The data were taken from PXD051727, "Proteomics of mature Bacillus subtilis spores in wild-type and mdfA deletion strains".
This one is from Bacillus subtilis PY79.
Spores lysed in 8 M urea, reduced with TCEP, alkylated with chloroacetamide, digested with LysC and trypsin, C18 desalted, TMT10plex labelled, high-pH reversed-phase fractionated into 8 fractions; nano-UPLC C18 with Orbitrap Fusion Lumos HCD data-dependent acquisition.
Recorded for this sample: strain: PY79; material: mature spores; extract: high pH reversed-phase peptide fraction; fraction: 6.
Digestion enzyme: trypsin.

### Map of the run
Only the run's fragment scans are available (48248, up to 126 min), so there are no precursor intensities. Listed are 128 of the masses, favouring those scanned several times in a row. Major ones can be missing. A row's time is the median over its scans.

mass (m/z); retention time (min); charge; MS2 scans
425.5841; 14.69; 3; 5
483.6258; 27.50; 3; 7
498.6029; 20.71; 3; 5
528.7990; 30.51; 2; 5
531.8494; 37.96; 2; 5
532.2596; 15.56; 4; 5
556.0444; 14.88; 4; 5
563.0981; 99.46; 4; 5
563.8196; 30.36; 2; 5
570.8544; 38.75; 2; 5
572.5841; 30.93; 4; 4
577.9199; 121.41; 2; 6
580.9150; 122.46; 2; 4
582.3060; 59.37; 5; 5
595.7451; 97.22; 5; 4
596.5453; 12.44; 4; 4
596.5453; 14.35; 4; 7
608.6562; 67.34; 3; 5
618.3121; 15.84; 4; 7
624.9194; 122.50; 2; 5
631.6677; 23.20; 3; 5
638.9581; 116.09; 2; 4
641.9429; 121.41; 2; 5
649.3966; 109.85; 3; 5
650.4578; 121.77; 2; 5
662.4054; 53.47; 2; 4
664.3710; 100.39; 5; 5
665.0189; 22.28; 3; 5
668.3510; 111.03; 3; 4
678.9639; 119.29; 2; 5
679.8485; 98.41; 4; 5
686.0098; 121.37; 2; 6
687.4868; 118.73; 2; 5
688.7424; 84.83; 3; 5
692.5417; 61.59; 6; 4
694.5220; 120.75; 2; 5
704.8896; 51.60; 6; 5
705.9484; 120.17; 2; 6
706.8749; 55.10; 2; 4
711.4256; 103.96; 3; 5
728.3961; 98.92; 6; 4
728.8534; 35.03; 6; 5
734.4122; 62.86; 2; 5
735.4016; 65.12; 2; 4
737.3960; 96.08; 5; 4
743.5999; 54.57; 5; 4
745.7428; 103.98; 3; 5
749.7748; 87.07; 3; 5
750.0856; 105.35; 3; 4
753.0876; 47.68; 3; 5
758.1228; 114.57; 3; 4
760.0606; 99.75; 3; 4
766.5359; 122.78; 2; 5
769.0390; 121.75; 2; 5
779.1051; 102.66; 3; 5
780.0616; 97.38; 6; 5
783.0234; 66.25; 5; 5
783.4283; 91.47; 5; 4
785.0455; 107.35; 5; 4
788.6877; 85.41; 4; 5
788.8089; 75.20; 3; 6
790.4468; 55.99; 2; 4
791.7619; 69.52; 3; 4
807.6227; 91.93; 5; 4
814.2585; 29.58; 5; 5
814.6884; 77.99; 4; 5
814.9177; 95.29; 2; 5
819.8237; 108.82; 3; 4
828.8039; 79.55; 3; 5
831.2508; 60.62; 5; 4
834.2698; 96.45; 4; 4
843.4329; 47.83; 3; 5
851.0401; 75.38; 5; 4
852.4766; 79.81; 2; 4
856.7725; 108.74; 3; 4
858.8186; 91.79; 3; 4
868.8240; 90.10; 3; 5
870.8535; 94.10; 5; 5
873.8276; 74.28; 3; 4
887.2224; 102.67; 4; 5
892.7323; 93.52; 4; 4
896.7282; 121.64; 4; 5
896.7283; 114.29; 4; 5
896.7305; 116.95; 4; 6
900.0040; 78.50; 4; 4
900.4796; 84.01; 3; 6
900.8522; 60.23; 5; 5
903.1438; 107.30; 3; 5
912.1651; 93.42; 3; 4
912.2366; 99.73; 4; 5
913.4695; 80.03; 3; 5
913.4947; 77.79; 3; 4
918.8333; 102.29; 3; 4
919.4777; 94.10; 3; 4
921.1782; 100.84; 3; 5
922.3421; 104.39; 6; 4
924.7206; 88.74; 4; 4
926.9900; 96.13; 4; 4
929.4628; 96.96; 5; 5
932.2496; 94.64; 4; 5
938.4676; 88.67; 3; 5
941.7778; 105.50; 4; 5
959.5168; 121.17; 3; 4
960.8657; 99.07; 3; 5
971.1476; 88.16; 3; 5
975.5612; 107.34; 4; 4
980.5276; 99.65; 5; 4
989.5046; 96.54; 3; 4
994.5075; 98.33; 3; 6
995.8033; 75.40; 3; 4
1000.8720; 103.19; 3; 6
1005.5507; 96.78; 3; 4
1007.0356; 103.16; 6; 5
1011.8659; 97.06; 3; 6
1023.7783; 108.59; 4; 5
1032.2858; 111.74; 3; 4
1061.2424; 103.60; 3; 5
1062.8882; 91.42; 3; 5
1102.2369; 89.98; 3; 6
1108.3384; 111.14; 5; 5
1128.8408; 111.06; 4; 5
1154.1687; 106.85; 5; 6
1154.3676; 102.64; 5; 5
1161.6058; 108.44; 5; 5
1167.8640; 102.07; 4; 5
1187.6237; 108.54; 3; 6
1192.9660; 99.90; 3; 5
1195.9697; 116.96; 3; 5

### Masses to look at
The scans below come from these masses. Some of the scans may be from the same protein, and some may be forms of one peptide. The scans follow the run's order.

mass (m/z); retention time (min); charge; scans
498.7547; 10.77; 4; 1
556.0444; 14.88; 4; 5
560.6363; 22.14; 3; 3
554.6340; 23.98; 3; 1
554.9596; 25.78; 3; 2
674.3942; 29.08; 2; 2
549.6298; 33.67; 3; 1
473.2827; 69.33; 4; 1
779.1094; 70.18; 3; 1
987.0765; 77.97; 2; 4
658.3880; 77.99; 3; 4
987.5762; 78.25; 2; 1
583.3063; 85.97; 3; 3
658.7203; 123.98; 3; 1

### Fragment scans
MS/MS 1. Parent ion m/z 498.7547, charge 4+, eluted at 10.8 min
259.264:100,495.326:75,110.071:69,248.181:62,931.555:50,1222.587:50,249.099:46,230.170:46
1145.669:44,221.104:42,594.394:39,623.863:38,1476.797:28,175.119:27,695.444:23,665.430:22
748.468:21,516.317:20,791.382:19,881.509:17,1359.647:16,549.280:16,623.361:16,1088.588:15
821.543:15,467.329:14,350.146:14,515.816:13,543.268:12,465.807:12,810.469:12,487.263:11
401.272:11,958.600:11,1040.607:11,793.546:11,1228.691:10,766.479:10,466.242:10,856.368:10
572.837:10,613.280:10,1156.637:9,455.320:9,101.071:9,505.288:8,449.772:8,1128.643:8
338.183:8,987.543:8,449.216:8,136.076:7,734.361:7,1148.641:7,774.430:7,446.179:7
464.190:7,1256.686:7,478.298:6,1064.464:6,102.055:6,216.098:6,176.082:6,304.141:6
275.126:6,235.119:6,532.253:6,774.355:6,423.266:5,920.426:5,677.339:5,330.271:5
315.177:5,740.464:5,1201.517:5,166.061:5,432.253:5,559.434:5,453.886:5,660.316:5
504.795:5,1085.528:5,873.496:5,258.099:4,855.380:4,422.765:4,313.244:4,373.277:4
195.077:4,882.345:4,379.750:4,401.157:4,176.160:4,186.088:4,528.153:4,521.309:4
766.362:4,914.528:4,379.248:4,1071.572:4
Likeliest peptide: K[TMT6plex]HVATNQEGGQM[Oxidation]QYR
Reliability: near certain, 98%
Other candidates: nothing close
Fragment matches: immonium Q (101.071) | immonium E (102.055) | immonium H (110.071) | immonium Y (136.076) | y1 (175.119) | cleaved tag (230.170) | a1 (330.271) | y2 (338.183) | b6-NH3++ (432.253) | y3-NH3 (449.216) | y3 (466.242) | a2 (467.329) | b2-NH3 (478.298) | b2 (495.326) | b7++ (504.795) | y4-CH4SO (549.280) | b3 (594.394) | y4 (613.280) | b4 (665.430) | y5-CH4SO (677.339) | y6-CH4SO (734.361) | b5-H2O (748.468) | b5 (766.479) | y7-CH4SO (791.382) | y7 (855.380) | y8-CH4SO (920.426)

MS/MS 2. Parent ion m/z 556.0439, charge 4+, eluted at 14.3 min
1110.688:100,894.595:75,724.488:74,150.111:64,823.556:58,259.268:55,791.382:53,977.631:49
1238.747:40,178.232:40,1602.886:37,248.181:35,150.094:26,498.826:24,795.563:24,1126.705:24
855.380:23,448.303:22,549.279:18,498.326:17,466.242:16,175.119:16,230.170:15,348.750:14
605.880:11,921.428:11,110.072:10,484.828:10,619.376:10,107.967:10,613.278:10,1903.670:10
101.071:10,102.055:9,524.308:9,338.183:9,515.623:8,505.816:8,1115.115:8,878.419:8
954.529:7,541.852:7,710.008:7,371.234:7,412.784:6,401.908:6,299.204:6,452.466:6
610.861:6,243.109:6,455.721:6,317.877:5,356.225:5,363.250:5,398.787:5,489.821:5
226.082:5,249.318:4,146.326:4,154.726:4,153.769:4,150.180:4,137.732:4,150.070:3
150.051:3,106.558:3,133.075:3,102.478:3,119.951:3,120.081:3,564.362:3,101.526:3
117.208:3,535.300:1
Compared with scan 1, this peptide measures about 229.16 Da heavier. The peaks in common include that scan's y1, y2, y3, y4 and y7. Moved by the same mass, divided by the ion's charge: that scan's b2 to 724.488, b3 to 823.556, b4 to 894.595, b7++ to 619.376.
Likeliest peptide: [TMT6plex]-K[TMT6plex]HVATNQEGGQM[Oxidation]QYR
Reliability: near certain, 99%
Other candidates: nothing close
Fragment matches: immonium Q (101.071) | immonium E (102.055) | immonium H (110.072) | y1 (175.119) | cleaved tag (230.170) | GGQ internal (243.109) | y2 (338.183) | y3 (466.242) | b5++ (498.326) | y4-CH4SO (549.279) | b7-NH3++ (610.861) | y4 (613.278) | b7++ (619.376) | b2 (724.488) | y7-CH4SO (791.382) | a3 (795.563) | b3 (823.556) | y7 (855.380) | b4 (894.595) | b5-H2O (977.631)

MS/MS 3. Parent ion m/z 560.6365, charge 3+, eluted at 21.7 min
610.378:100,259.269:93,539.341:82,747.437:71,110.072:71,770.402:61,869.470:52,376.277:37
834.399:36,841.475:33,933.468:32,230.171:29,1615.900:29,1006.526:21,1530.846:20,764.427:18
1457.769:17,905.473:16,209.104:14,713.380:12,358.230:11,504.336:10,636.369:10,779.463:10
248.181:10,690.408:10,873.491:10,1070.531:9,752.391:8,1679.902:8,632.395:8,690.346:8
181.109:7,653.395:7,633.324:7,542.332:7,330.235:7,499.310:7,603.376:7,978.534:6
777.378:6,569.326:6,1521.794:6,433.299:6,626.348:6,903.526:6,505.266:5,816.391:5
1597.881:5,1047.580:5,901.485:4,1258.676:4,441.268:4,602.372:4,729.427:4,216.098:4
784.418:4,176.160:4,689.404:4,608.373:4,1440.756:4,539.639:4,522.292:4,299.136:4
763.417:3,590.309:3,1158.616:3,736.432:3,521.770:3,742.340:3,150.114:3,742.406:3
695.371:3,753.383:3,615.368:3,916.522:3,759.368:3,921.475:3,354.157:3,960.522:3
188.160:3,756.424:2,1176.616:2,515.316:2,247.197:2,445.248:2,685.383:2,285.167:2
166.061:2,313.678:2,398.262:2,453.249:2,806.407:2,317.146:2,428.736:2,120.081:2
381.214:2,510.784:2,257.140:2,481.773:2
Likeliest peptide: [TMT6plex]-QM[Oxidation]QGSGVHAYK[TMT6plex]
Reliability: near certain, 99%
Other candidates: nothing close
Fragment matches: immonium H (110.072) | HA-CO internal (181.109) | HA internal (209.104) | cleaved tag (230.171) | a1 (330.235) | b1 (358.230) | y1 (376.277) | b2-CH4SO (441.268) | b2 (505.266) | y2 (539.341) | b3-CH4SO (569.326) | y3 (610.378) | b4-CH4SO (626.348) | b3 (633.324) | b4 (690.346) | b5-CH4SO (713.380) | y4-H2O (729.427) | y4 (747.437) | b5-H2O (759.368) | b6-CH4SO (770.402) | b5 (777.378) | a6 (806.407) | b6-H2O (816.391) | b6 (834.399) | b7-CH4SO (869.470) | y6 (903.526) | a7 (905.473) | b7 (933.468) | b8-CH4SO (1006.526) | y8 (1047.580) | b8 (1070.531) | y9-NH3 (1158.616) | y10-CH4SO (1258.676) | parent (1679.902)

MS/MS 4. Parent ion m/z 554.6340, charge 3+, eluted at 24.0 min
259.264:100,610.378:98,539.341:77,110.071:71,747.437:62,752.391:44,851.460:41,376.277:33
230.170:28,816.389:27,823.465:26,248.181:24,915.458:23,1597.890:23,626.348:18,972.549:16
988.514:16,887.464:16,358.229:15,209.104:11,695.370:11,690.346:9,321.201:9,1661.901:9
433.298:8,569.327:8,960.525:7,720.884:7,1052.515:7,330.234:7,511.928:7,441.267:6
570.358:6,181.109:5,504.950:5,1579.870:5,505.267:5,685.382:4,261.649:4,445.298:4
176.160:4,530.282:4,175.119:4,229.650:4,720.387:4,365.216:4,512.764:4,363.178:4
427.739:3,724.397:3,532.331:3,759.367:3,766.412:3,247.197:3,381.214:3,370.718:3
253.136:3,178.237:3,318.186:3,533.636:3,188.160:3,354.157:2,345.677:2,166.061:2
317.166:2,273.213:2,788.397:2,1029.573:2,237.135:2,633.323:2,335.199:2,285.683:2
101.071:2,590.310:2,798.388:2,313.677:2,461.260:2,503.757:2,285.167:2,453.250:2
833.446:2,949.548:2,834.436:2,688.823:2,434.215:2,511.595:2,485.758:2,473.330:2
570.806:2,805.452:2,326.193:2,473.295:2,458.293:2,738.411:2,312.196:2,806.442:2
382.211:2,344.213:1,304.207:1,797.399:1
Against scan 3, the neutral mass is about 18.01 Da lighter. The peaks in common include scan 3's b1, b2, b3, b4, y1, y2, y3 and y4. Moved by the same mass: that scan's b5 to 759.367, b6 to 816.389, b7 to 915.458, b8 to 1052.515, y8 to 1029.573.
Likeliest peptide: [TMT6plex]-QM[Oxidation]QGS[Dehydrated]GVHAYK[TMT6plex]
Reliability: very likely, 90%
Other candidates: nothing close
Fragment matches: immonium Q (101.071) | immonium H (110.071) | HA-CO internal (181.109) | HA internal (209.104) | cleaved tag (230.170) | VH internal (237.135) | a1 (330.234) | b1 (358.229) | S[Dehydrated]GVH internal (363.178) | y1 (376.277) | b2-CH4SO (441.267) | b2 (505.267) | y2 (539.341) | b3-CH4SO (569.327) | y9-NH3++ (570.806) | y3 (610.378) | b4-CH4SO (626.348) | b3 (633.323) | b4 (690.346) | b5-CH4SO (695.370) | y4 (747.437) | b6-CH4SO (752.391) | b5 (759.367) | a6 (788.397) | b6 (816.389) | b7-CH4SO (851.460) | a7 (887.464) | b7 (915.458) | y7 (972.549) | b8-CH4SO (988.514) | y8 (1029.573) | b8 (1052.515)

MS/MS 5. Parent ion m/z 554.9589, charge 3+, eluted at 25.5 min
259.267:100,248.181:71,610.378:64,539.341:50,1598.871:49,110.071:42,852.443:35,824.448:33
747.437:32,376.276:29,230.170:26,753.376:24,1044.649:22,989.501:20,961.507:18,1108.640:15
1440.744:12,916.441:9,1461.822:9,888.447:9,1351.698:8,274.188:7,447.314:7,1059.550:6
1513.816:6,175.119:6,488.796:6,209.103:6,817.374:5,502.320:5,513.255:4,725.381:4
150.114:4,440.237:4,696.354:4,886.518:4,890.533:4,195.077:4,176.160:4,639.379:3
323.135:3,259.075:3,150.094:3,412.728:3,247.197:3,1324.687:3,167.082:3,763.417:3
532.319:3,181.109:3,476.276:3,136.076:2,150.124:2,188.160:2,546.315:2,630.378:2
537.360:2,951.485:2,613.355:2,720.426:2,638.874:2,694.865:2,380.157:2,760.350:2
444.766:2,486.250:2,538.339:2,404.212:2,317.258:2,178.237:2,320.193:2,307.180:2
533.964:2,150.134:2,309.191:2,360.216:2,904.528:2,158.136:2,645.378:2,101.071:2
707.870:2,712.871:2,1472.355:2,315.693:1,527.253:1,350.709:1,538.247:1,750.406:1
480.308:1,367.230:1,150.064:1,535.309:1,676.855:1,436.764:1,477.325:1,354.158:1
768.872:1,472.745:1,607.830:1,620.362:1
Likeliest peptide: [TMT6plex]-Q[Ammonia-loss]M[Oxidation]QGSGVHAYK[TMT6plex]
Reliability: long shot, 25%
Other candidates: [TMT6plex]-QM[Oxidation]Q[Ammonia-loss]GSGVHAYK[TMT6plex] (long shot, 25%); another sequence or form (toss-up, 50%)
Fragment matches, taking the likeliest candidate: immonium Q (101.071) | immonium H (110.071) | immonium Y (136.076) | cleaved tag (230.170) | y1 (376.276) | b8++ (527.253) | y2 (539.341) | y3 (610.378) | b5-CH4SO (696.354) | y4 (747.437) | b6-CH4SO (753.376) | b5 (760.350) | b6 (817.374) | b7-CH4SO (852.443) | a7 (888.447) | b7 (916.441) | b8-CH4SO (989.501)

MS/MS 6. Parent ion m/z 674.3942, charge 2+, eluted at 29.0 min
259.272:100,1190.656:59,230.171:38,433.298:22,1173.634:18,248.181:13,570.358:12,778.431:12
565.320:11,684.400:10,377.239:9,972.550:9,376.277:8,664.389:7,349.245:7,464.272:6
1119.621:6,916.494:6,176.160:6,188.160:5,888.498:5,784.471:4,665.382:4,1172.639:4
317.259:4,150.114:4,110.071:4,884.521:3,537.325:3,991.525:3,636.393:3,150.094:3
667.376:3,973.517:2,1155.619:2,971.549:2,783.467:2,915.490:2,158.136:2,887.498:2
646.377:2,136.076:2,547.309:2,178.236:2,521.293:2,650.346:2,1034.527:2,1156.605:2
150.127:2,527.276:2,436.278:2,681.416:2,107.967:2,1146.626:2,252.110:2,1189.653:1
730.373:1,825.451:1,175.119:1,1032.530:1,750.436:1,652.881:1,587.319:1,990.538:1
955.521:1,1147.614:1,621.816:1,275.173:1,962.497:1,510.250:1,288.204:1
Likeliest peptide: [TMT6plex]-FSTVNHGK[TMT6plex]
Reliability: near certain, 99%
Other candidates: nothing close
Fragment matches: immonium H (110.071) | cleaved tag (230.171) | a1 (349.245) | y1 (376.277) | b1 (377.239) | y2 (433.298) | a2 (436.278) | b2 (464.272) | a3 (537.325) | b3-H2O (547.309) | b3 (565.320) | y3 (570.358) | a4 (636.393) | b4-H2O (646.377) | b4 (664.389) | y4-NH3 (667.376) | y4 (684.400) | a5 (750.436) | b5 (778.431) | y5 (783.467) | y6 (884.521) | a6 (887.498) | b6 (915.490) | y7 (971.549)

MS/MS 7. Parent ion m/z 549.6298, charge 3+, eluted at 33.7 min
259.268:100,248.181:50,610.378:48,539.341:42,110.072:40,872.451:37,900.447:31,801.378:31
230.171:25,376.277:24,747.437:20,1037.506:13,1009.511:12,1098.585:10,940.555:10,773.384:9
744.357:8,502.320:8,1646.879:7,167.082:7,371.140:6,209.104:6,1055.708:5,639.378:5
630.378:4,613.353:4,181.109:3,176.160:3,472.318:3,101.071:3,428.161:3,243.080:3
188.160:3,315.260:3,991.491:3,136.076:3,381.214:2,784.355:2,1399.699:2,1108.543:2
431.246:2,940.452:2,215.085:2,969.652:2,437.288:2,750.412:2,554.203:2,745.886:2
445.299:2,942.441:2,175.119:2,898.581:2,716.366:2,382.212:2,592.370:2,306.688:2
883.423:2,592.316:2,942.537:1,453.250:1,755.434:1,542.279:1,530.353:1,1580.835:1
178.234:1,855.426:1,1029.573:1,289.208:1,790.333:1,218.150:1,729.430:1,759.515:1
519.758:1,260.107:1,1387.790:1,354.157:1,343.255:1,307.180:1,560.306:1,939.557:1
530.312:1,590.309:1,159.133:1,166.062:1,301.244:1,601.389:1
Likeliest peptide: [TMT6plex]-Q[Ammonia-loss]MQGSGVHAYK[TMT6plex]
Reliability: long shot, 35%
Other candidates: [TMT6plex]-QMQ[Ammonia-loss]GSGVHAYK[TMT6plex] (long shot, 35%); another sequence or form (long shot, 30%)
Fragment matches, taking the likeliest candidate: immonium Q (101.071) | immonium H (110.072) | immonium Y (136.076) | cleaved tag (230.171) | y1 (376.277) | y2 (539.341) | y3-H2O (592.370) | y3 (610.378) | a5 (716.366) | y4-H2O (729.430) | b5 (744.357) | y4 (747.437) | a6 (773.384) | b6-NH3 (784.355) | b6 (801.378) | a7 (872.451) | b7-NH3 (883.423) | b7 (900.447) | a8 (1009.511) | y8-H2O (1029.573) | b8 (1037.506) | b9 (1108.543) | parent (1646.879)

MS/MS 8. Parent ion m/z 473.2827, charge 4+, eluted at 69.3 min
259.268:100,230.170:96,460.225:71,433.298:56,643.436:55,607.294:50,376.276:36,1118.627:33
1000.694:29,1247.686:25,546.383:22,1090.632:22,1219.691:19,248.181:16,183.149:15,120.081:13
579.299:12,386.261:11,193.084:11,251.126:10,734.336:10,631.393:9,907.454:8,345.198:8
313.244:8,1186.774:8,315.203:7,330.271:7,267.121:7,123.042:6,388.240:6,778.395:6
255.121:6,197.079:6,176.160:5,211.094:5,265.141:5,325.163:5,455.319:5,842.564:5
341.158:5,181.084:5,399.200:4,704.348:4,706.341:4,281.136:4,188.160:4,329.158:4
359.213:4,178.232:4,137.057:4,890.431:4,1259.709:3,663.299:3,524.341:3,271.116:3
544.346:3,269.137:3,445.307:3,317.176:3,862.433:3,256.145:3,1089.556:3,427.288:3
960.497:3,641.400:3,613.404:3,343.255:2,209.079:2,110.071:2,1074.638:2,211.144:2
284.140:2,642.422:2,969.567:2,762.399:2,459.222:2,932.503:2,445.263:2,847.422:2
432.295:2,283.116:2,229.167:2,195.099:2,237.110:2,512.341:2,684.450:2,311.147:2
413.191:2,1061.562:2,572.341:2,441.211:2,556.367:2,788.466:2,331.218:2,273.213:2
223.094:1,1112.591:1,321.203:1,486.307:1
Likeliest peptide: [TMT6plex]-DDFPWK[TMT6plex]PIGK[TMT6plex]
Reliability: near certain, 99%
Other candidates: nothing close
Fragment matches: immonium F (120.081) | cleaved tag (230.170) | b1 (345.198) | y1 (376.276) | y2 (433.298) | b2 (460.225) | y3 (546.383) | a3 (579.299) | b3 (607.294) | PWK[TMT6plex] internal (641.400) | y7++ (642.422) | y4 (643.436) | b4 (704.348) | FPWK[TMT6plex] internal (788.466) | a5 (862.433) | b5 (890.431) | y5 (1000.694) | y6 (1186.774) | a6 (1219.691) | b6 (1247.686)

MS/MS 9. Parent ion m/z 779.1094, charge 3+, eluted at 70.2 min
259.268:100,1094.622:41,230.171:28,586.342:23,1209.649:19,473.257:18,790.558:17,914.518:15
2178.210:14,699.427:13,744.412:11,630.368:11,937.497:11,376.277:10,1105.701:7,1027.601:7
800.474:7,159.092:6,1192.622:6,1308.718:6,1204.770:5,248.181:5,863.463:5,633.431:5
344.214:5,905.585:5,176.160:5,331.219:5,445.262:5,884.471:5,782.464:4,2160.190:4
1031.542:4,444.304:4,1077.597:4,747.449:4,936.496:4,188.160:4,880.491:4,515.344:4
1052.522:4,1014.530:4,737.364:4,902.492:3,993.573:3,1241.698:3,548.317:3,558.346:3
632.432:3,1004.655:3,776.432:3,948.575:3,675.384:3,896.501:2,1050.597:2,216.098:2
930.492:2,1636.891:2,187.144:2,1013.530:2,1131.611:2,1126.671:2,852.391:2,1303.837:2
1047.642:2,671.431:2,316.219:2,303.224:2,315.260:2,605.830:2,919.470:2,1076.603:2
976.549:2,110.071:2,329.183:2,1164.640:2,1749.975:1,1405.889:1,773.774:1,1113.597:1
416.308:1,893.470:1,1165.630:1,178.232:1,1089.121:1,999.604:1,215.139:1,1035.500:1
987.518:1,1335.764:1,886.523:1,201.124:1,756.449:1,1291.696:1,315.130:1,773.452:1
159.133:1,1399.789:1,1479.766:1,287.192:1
Likeliest peptide: [TMT6plex]-NELITNLVN[Deamidated]TLSTC[Carbamidomethyl]RK[TMT6plex]
Reliability: near certain, 99%
Other candidates: nothing close
Fragment matches: cleaved tag (230.171) | a1 (316.219) | ITN internal (329.183) | b1 (344.214) | y1 (376.277) | a2 (445.262) | b2 (473.257) | a3 (558.346) | b3 (586.342) | a4 (671.431) | y3-NH3 (675.384) | b4 (699.427) | y4-NH3 (776.432) | b5-H2O (782.464) | b5 (800.474) | y5-NH3 (863.463) | y5 (880.491) | a6 (886.523) | b6-H2O (896.501) | b6 (914.518) | y6-NH3 (976.549) | y6 (993.573) | a7 (999.604) | b7 (1027.601) | y7-H2O (1076.603) | y7-NH3 (1077.597) | y7 (1094.622) | b8 (1126.671) | y8-NH3 (1192.622) | y8 (1209.649) | b9 (1241.698) | y9-NH3 (1291.696) | y9 (1308.718) | y12 (1636.891) | y13 (1749.975)

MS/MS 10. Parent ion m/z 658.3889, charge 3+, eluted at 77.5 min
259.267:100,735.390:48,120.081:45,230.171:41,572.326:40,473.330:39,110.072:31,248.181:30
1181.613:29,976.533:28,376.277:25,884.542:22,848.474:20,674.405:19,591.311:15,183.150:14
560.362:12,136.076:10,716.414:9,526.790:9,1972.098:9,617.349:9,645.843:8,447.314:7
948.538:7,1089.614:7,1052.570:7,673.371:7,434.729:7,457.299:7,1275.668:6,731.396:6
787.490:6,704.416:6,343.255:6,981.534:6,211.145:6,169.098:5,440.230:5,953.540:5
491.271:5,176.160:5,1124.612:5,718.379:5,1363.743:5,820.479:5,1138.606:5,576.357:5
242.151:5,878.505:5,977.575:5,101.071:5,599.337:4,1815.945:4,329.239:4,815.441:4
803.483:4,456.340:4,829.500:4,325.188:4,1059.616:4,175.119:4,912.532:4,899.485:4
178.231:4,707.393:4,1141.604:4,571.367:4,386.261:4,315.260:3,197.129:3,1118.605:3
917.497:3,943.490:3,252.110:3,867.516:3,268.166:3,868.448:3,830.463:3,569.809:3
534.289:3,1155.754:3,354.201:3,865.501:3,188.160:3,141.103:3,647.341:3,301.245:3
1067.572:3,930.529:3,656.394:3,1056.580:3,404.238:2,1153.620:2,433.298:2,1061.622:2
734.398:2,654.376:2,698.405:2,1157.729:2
Likeliest peptide: [TMT6plex]-VGAN[Deamidated]YLQLPINSPK[TMT6plex]
Reliability: near certain, 99%
Other candidates: nothing close
Fragment matches: immonium Q (101.071) | immonium Y (136.076) | cleaved tag (230.171) | a1 (301.245) | PIN internal (325.188) | b1 (329.239) | y1 (376.277) | b2 (386.261) | b3 (457.299) | y2 (473.330) | y3 (560.362) | b4 (572.326) | y4-H2O (656.394) | y4 (674.405) | a5 (707.393) | b5 (735.390) | y5 (787.490) | a6 (820.479) | b6-H2O (830.463) | b6 (848.474) | y6-NH3 (867.516) | y6 (884.542) | a7 (948.538) | b7 (976.533) | a8 (1061.622) | b8 (1089.614)

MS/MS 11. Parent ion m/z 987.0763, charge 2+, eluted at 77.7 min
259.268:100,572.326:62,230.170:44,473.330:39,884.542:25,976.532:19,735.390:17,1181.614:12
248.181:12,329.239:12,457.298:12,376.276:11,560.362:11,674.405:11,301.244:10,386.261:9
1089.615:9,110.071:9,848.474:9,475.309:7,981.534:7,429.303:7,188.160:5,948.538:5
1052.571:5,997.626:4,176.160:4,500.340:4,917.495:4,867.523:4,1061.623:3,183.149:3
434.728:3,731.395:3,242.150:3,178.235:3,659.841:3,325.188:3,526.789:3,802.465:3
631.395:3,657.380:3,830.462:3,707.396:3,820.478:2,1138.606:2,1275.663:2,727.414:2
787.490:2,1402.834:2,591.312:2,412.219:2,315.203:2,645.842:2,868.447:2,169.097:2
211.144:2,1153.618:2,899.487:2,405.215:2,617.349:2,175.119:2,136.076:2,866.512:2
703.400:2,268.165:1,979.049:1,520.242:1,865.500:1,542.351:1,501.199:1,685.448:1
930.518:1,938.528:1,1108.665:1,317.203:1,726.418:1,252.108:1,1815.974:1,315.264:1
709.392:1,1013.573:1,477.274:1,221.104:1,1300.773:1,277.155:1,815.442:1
The same neutral mass as scan 10, at another charge and at about the same time. Shared peaks include scan 10's b7, b8, y1, y2, y3, y4, y5 and y6.
Likeliest peptide: [TMT6plex]-VGAN[Deamidated]YLQLPINSPK[TMT6plex]
Reliability: near certain, 99%
Other candidates: nothing close
Fragment matches: immonium Y (136.076) | LP-CO internal (183.149) | LP internal (211.144) | cleaved tag (230.170) | LQ internal (242.150) | YL internal (277.155) | a1 (301.244) | PIN internal (325.188) | b1 (329.239) | y1 (376.276) | b2 (386.261) | YLQ internal (405.215) | PINS internal (412.219) | a3 (429.303) | b3 (457.298) | y2 (473.330) | N[Deamidated]YLQ internal (520.242) | y3-H2O (542.351) | y3 (560.362) | b4 (572.326) | y4-NH3 (657.380) | y4 (674.405) | a5 (707.396) | b5 (735.390) | y5 (787.490) | a6 (820.478) | b6-H2O (830.462) | b6 (848.474) | y6-NH3 (867.523) | y6 (884.542) | a7 (948.538) | b7 (976.532) | y7 (997.626) | a8 (1061.623) | b8 (1089.615) | y8-NH3 (1108.665)

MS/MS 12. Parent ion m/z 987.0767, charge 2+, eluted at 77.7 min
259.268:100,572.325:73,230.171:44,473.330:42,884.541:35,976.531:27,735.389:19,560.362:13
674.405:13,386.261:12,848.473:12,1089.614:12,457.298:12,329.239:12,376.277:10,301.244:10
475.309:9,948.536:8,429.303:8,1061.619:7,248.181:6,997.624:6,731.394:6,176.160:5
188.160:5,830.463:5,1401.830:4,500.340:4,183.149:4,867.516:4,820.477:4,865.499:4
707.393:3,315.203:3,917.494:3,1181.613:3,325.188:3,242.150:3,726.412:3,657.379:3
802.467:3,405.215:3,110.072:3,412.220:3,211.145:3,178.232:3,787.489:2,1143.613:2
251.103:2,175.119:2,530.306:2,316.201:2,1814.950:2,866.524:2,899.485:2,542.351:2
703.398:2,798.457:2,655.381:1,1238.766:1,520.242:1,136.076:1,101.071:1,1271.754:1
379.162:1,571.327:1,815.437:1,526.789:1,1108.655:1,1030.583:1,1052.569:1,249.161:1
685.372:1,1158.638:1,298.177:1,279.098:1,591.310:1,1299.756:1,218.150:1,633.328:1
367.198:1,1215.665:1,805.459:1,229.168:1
Same precursor as scan 11 and at about the same time. Shared peaks include that scan's b8, y1, y2, y3, y4, y5, y6 and y7.
Likeliest peptide: [TMT6plex]-VGAN[Deamidated]YLQLPINSPK[TMT6plex]
Reliability: near certain, 99%
Other candidates: nothing close
Fragment matches: immonium Q (101.071) | immonium Y (136.076) | LP-CO internal (183.149) | LP internal (211.145) | cleaved tag (230.171) | LQ internal (242.150) | N[Deamidated]Y-CO internal (251.103) | N[Deamidated]Y internal (279.098) | a1 (301.244) | PIN internal (325.188) | b1 (329.239) | y1 (376.277) | b2 (386.261) | YLQ internal (405.215) | PINS internal (412.220) | a3 (429.303) | b3 (457.298) | y2 (473.330) | N[Deamidated]YLQ internal (520.242) | y3-H2O (542.351) | y3 (560.362) | b4 (572.325) | y4-NH3 (657.379) | y4 (674.405) | a5 (707.393) | b5 (735.389) | y5 (787.489) | a6 (820.477) | b6-H2O (830.463) | b6 (848.473) | y6-H2O (866.524) | y6-NH3 (867.516) | y6 (884.541) | a7 (948.536) | b7 (976.531) | y7 (997.624) | a8 (1061.619) | b8 (1089.614) | y8-NH3 (1108.655) | y9 (1238.766) | a10 (1271.754) | b10 (1299.756) | y10 (1401.830)

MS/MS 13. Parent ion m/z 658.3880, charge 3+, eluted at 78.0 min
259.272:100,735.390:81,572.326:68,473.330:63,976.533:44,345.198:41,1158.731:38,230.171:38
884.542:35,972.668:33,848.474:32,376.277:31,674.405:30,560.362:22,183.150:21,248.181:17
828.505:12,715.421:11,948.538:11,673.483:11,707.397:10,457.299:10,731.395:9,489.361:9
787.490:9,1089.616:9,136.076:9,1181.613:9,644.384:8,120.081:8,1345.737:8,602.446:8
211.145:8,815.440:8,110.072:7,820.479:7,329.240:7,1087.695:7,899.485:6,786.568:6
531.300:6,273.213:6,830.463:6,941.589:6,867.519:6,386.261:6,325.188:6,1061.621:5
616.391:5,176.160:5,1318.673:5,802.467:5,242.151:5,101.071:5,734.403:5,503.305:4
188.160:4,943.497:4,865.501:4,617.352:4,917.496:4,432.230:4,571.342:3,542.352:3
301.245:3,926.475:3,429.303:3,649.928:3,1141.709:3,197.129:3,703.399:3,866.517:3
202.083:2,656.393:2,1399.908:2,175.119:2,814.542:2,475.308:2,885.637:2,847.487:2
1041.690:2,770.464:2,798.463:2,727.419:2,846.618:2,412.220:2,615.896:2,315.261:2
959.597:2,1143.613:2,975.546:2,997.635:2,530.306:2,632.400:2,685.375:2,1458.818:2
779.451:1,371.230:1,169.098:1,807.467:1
Same precursor as scan 10 and at about the same time. The peaks in common include scan 10's b7, b8, y1, y2, y3, y4, y5 and y6.
Likeliest peptide: [TMT6plex]-VGAN[Deamidated]YLQLPINSPK[TMT6plex]
Reliability: near certain, 99%
Other candidates: nothing close
Fragment matches: immonium Q (101.071) | immonium Y (136.076) | LP-CO internal (183.150) | NS internal (202.083) | LP internal (211.145) | cleaved tag (230.171) | LQ internal (242.151) | a1 (301.245) | PIN internal (325.188) | b1 (329.240) | y1 (376.277) | b2 (386.261) | PINS internal (412.220) | a3 (429.303) | b3 (457.299) | y2 (473.330) | y3-H2O (542.352) | y3 (560.362) | b4 (572.326) | y4-H2O (656.393) | y4 (674.405) | a5 (707.397) | b5 (735.390) | y5-NH3 (770.464) | y5 (787.490) | a6 (820.479) | b6-H2O (830.463) | b6 (848.474) | y6-NH3 (867.519) | y6 (884.542) | a7 (948.538) | b7 (976.533) | y7 (997.635) | a8 (1061.621) | b8 (1089.616)

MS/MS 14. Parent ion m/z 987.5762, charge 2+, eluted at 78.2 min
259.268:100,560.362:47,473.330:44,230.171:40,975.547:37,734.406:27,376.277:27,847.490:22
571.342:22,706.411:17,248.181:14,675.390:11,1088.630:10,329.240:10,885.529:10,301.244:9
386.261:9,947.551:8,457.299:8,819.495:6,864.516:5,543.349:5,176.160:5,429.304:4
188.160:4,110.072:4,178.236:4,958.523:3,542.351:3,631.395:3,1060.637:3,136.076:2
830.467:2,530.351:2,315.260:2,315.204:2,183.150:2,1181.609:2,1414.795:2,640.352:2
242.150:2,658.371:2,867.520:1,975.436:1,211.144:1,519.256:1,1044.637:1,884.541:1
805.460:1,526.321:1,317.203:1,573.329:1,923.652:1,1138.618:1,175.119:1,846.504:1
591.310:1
Likeliest peptide: [TMT6plex]-VGANYLQLPIN[Deamidated]SPK[TMT6plex] at M+1
Reliability: very likely, 90%
Other candidates: nothing close
Fragment matches: immonium Y (136.076) | LP-CO internal (183.150) | LP internal (211.144) | cleaved tag (230.171) | LQ internal (242.150) | a1 (301.244) | b1 (329.240) | y1 (376.277) | b2 (386.261) | a3 (429.304) | b3 (457.299) | y2 (473.330) | NYLQ internal (519.256) | y3-H2O (542.351) | a4 (543.349) | y3 (560.362) | b4 (571.342) | y4 (675.390) | a5 (706.411) | b5 (734.406) | a6 (819.495) | b6-NH3 (830.467) | b6 (847.490) | y6-H2O (867.520) | y6 (885.529) | a7 (947.551) | b7-NH3 (958.523) | b7 (975.547) | a8 (1060.637) | b8 (1088.630)

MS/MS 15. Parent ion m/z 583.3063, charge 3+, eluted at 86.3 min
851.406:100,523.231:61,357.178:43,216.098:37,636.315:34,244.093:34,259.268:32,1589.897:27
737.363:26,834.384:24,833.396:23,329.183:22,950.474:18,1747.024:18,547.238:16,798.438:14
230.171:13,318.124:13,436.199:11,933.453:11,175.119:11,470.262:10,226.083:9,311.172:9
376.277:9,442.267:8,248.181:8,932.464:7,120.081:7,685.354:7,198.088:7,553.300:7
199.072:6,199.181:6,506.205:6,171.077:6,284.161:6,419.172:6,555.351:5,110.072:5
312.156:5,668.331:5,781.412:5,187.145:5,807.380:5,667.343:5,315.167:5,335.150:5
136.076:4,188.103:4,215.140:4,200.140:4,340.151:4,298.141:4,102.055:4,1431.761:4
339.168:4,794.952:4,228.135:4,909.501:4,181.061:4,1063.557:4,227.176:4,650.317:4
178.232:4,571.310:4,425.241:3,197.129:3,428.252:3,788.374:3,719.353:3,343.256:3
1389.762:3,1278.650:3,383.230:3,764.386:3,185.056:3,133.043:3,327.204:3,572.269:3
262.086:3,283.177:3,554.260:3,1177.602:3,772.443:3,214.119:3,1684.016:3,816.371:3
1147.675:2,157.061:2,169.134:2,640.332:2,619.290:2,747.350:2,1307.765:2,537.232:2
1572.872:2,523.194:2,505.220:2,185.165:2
Likeliest peptide: NELITNLVNTLSTC[Carbamidomethyl]R
Reliability: near certain, 99%
Other candidates: nothing close
Fragment matches: immonium E (102.055) | immonium C(cam) (133.043) | y1 (175.119) | IT-CO internal (187.145) | IT-H2O internal (197.129) | LI-CO internal (199.181) | NL-CO internal (200.140) | VN internal (214.119) | IT internal (215.140) | a2 (216.098) | b2-H2O (226.083) | LI internal (227.176) | NL internal (228.135) | b2 (244.093) | TC[Carbamidomethyl] internal (262.086) | VNT internal (315.167) | y2-NH3 (318.124) | NLV internal (327.204) | a3 (329.183) | y2 (335.150) | b3-H2O (339.168) | b3-NH3 (340.151) | b3 (357.178) | y3-NH3 (419.172) | TNLV internal (428.252) | y3 (436.199) | a4 (442.267) | b4 (470.262) | y4-H2O (505.220) | y4-NH3 (506.205) | y4 (523.231) | b5-H2O (553.300) | b5 (571.310) | y5-NH3 (619.290) | y5 (636.315) | b6-H2O (667.343) | b6-NH3 (668.331) | b6 (685.354) | y6-H2O (719.353) | y6 (737.363) | b7-NH3 (781.412) | b7 (798.438) | y7-H2O (833.396) | y7-NH3 (834.384) | y7 (851.406) | y8-H2O (932.464) | y8-NH3 (933.453) | y8 (950.474) | y9 (1063.557) | y10 (1177.602) | y11 (1278.650)

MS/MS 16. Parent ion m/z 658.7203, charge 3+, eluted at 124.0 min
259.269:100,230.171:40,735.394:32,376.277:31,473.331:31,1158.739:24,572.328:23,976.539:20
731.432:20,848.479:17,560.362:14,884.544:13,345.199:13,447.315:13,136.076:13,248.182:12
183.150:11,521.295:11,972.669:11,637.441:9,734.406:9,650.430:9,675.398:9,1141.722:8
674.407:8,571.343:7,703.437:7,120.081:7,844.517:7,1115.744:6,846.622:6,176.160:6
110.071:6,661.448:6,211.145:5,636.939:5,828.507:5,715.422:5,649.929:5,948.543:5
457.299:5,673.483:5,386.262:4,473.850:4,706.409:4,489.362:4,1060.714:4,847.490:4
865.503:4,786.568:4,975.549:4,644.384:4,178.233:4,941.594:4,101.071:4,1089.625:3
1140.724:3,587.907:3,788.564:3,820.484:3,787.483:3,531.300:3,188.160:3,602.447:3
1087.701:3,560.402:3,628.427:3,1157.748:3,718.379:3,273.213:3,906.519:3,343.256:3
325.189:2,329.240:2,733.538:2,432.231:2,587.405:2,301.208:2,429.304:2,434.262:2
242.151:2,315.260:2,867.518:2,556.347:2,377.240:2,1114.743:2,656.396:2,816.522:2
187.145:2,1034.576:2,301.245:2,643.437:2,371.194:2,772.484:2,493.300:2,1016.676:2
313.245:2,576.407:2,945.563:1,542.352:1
Likeliest peptide: [TMT6plex]-VGAN[Deamidated]YLQLPINSPK[TMT6plex] at M+1
Reliability: very likely, 90%
Other candidates: nothing close
Fragment matches: immonium Q (101.071) | immonium Y (136.076) | cleaved tag (230.171) | a1 (301.245) | PIN internal (325.189) | b1 (329.240) | y1 (376.277) | b2 (386.262) | a3 (429.304) | y6-NH3++ (434.262) | b3 (457.299) | y2 (473.331) | y3-H2O (542.352) | y3 (560.362) | b4 (572.328) | y4-H2O (656.396) | y4 (674.407) | b5 (735.394) | a6 (820.484) | b6 (848.479) | y6-NH3 (867.518) | y6 (884.544) | a7 (948.543) | b7 (976.539) | b8 (1089.625)

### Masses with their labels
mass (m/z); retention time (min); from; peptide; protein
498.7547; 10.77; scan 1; K[TMT6plex]HVATNQEGGQM[Oxidation]QYR; katX
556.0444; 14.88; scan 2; [TMT6plex]-K[TMT6plex]HVATNQEGGQM[Oxidation]QYR; katX
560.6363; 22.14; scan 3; [TMT6plex]-QM[Oxidation]QGSGVHAYK[TMT6plex]; katX
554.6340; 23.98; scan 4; [TMT6plex]-QM[Oxidation]QGS[Dehydrated]GVHAYK[TMT6plex]; katX
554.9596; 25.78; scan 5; [TMT6plex]-Q[Ammonia-loss]M[Oxidation]QGSGVHAYK[TMT6plex] (only a guess); katX, if the peptide is right
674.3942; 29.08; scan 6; [TMT6plex]-FSTVNHGK[TMT6plex]; katX
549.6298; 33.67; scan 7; [TMT6plex]-Q[Ammonia-loss]MQGSGVHAYK[TMT6plex] (only a guess); katX, if the peptide is right
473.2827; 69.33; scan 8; [TMT6plex]-DDFPWK[TMT6plex]PIGK[TMT6plex]; katX
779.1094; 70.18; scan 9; [TMT6plex]-NELITNLVN[Deamidated]TLSTC[Carbamidomethyl]RK[TMT6plex]; katX
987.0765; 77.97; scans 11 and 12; [TMT6plex]-VGAN[Deamidated]YLQLPINSPK[TMT6plex]; katX
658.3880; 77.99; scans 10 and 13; [TMT6plex]-VGAN[Deamidated]YLQLPINSPK[TMT6plex]; katX
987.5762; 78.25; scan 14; [TMT6plex]-VGANYLQLPIN[Deamidated]SPK[TMT6plex] at M+1; katX
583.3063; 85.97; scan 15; NELITNLVNTLSTC[Carbamidomethyl]R; katX
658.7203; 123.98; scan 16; [TMT6plex]-VGAN[Deamidated]YLQLPINSPK[TMT6plex] at M+1; katX

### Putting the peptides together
- Scans 1, 2, 3, 4, 6, 8, 9, 10, 11, 12, 13, 14, 15 and 16: 7 peptides of Catalase X (katX, P94377). These scans cover residues 126-133, 224-234, 319-328, 379-407 and 473-488 of its 547 residues. Scans 5 and 7 may belong here too.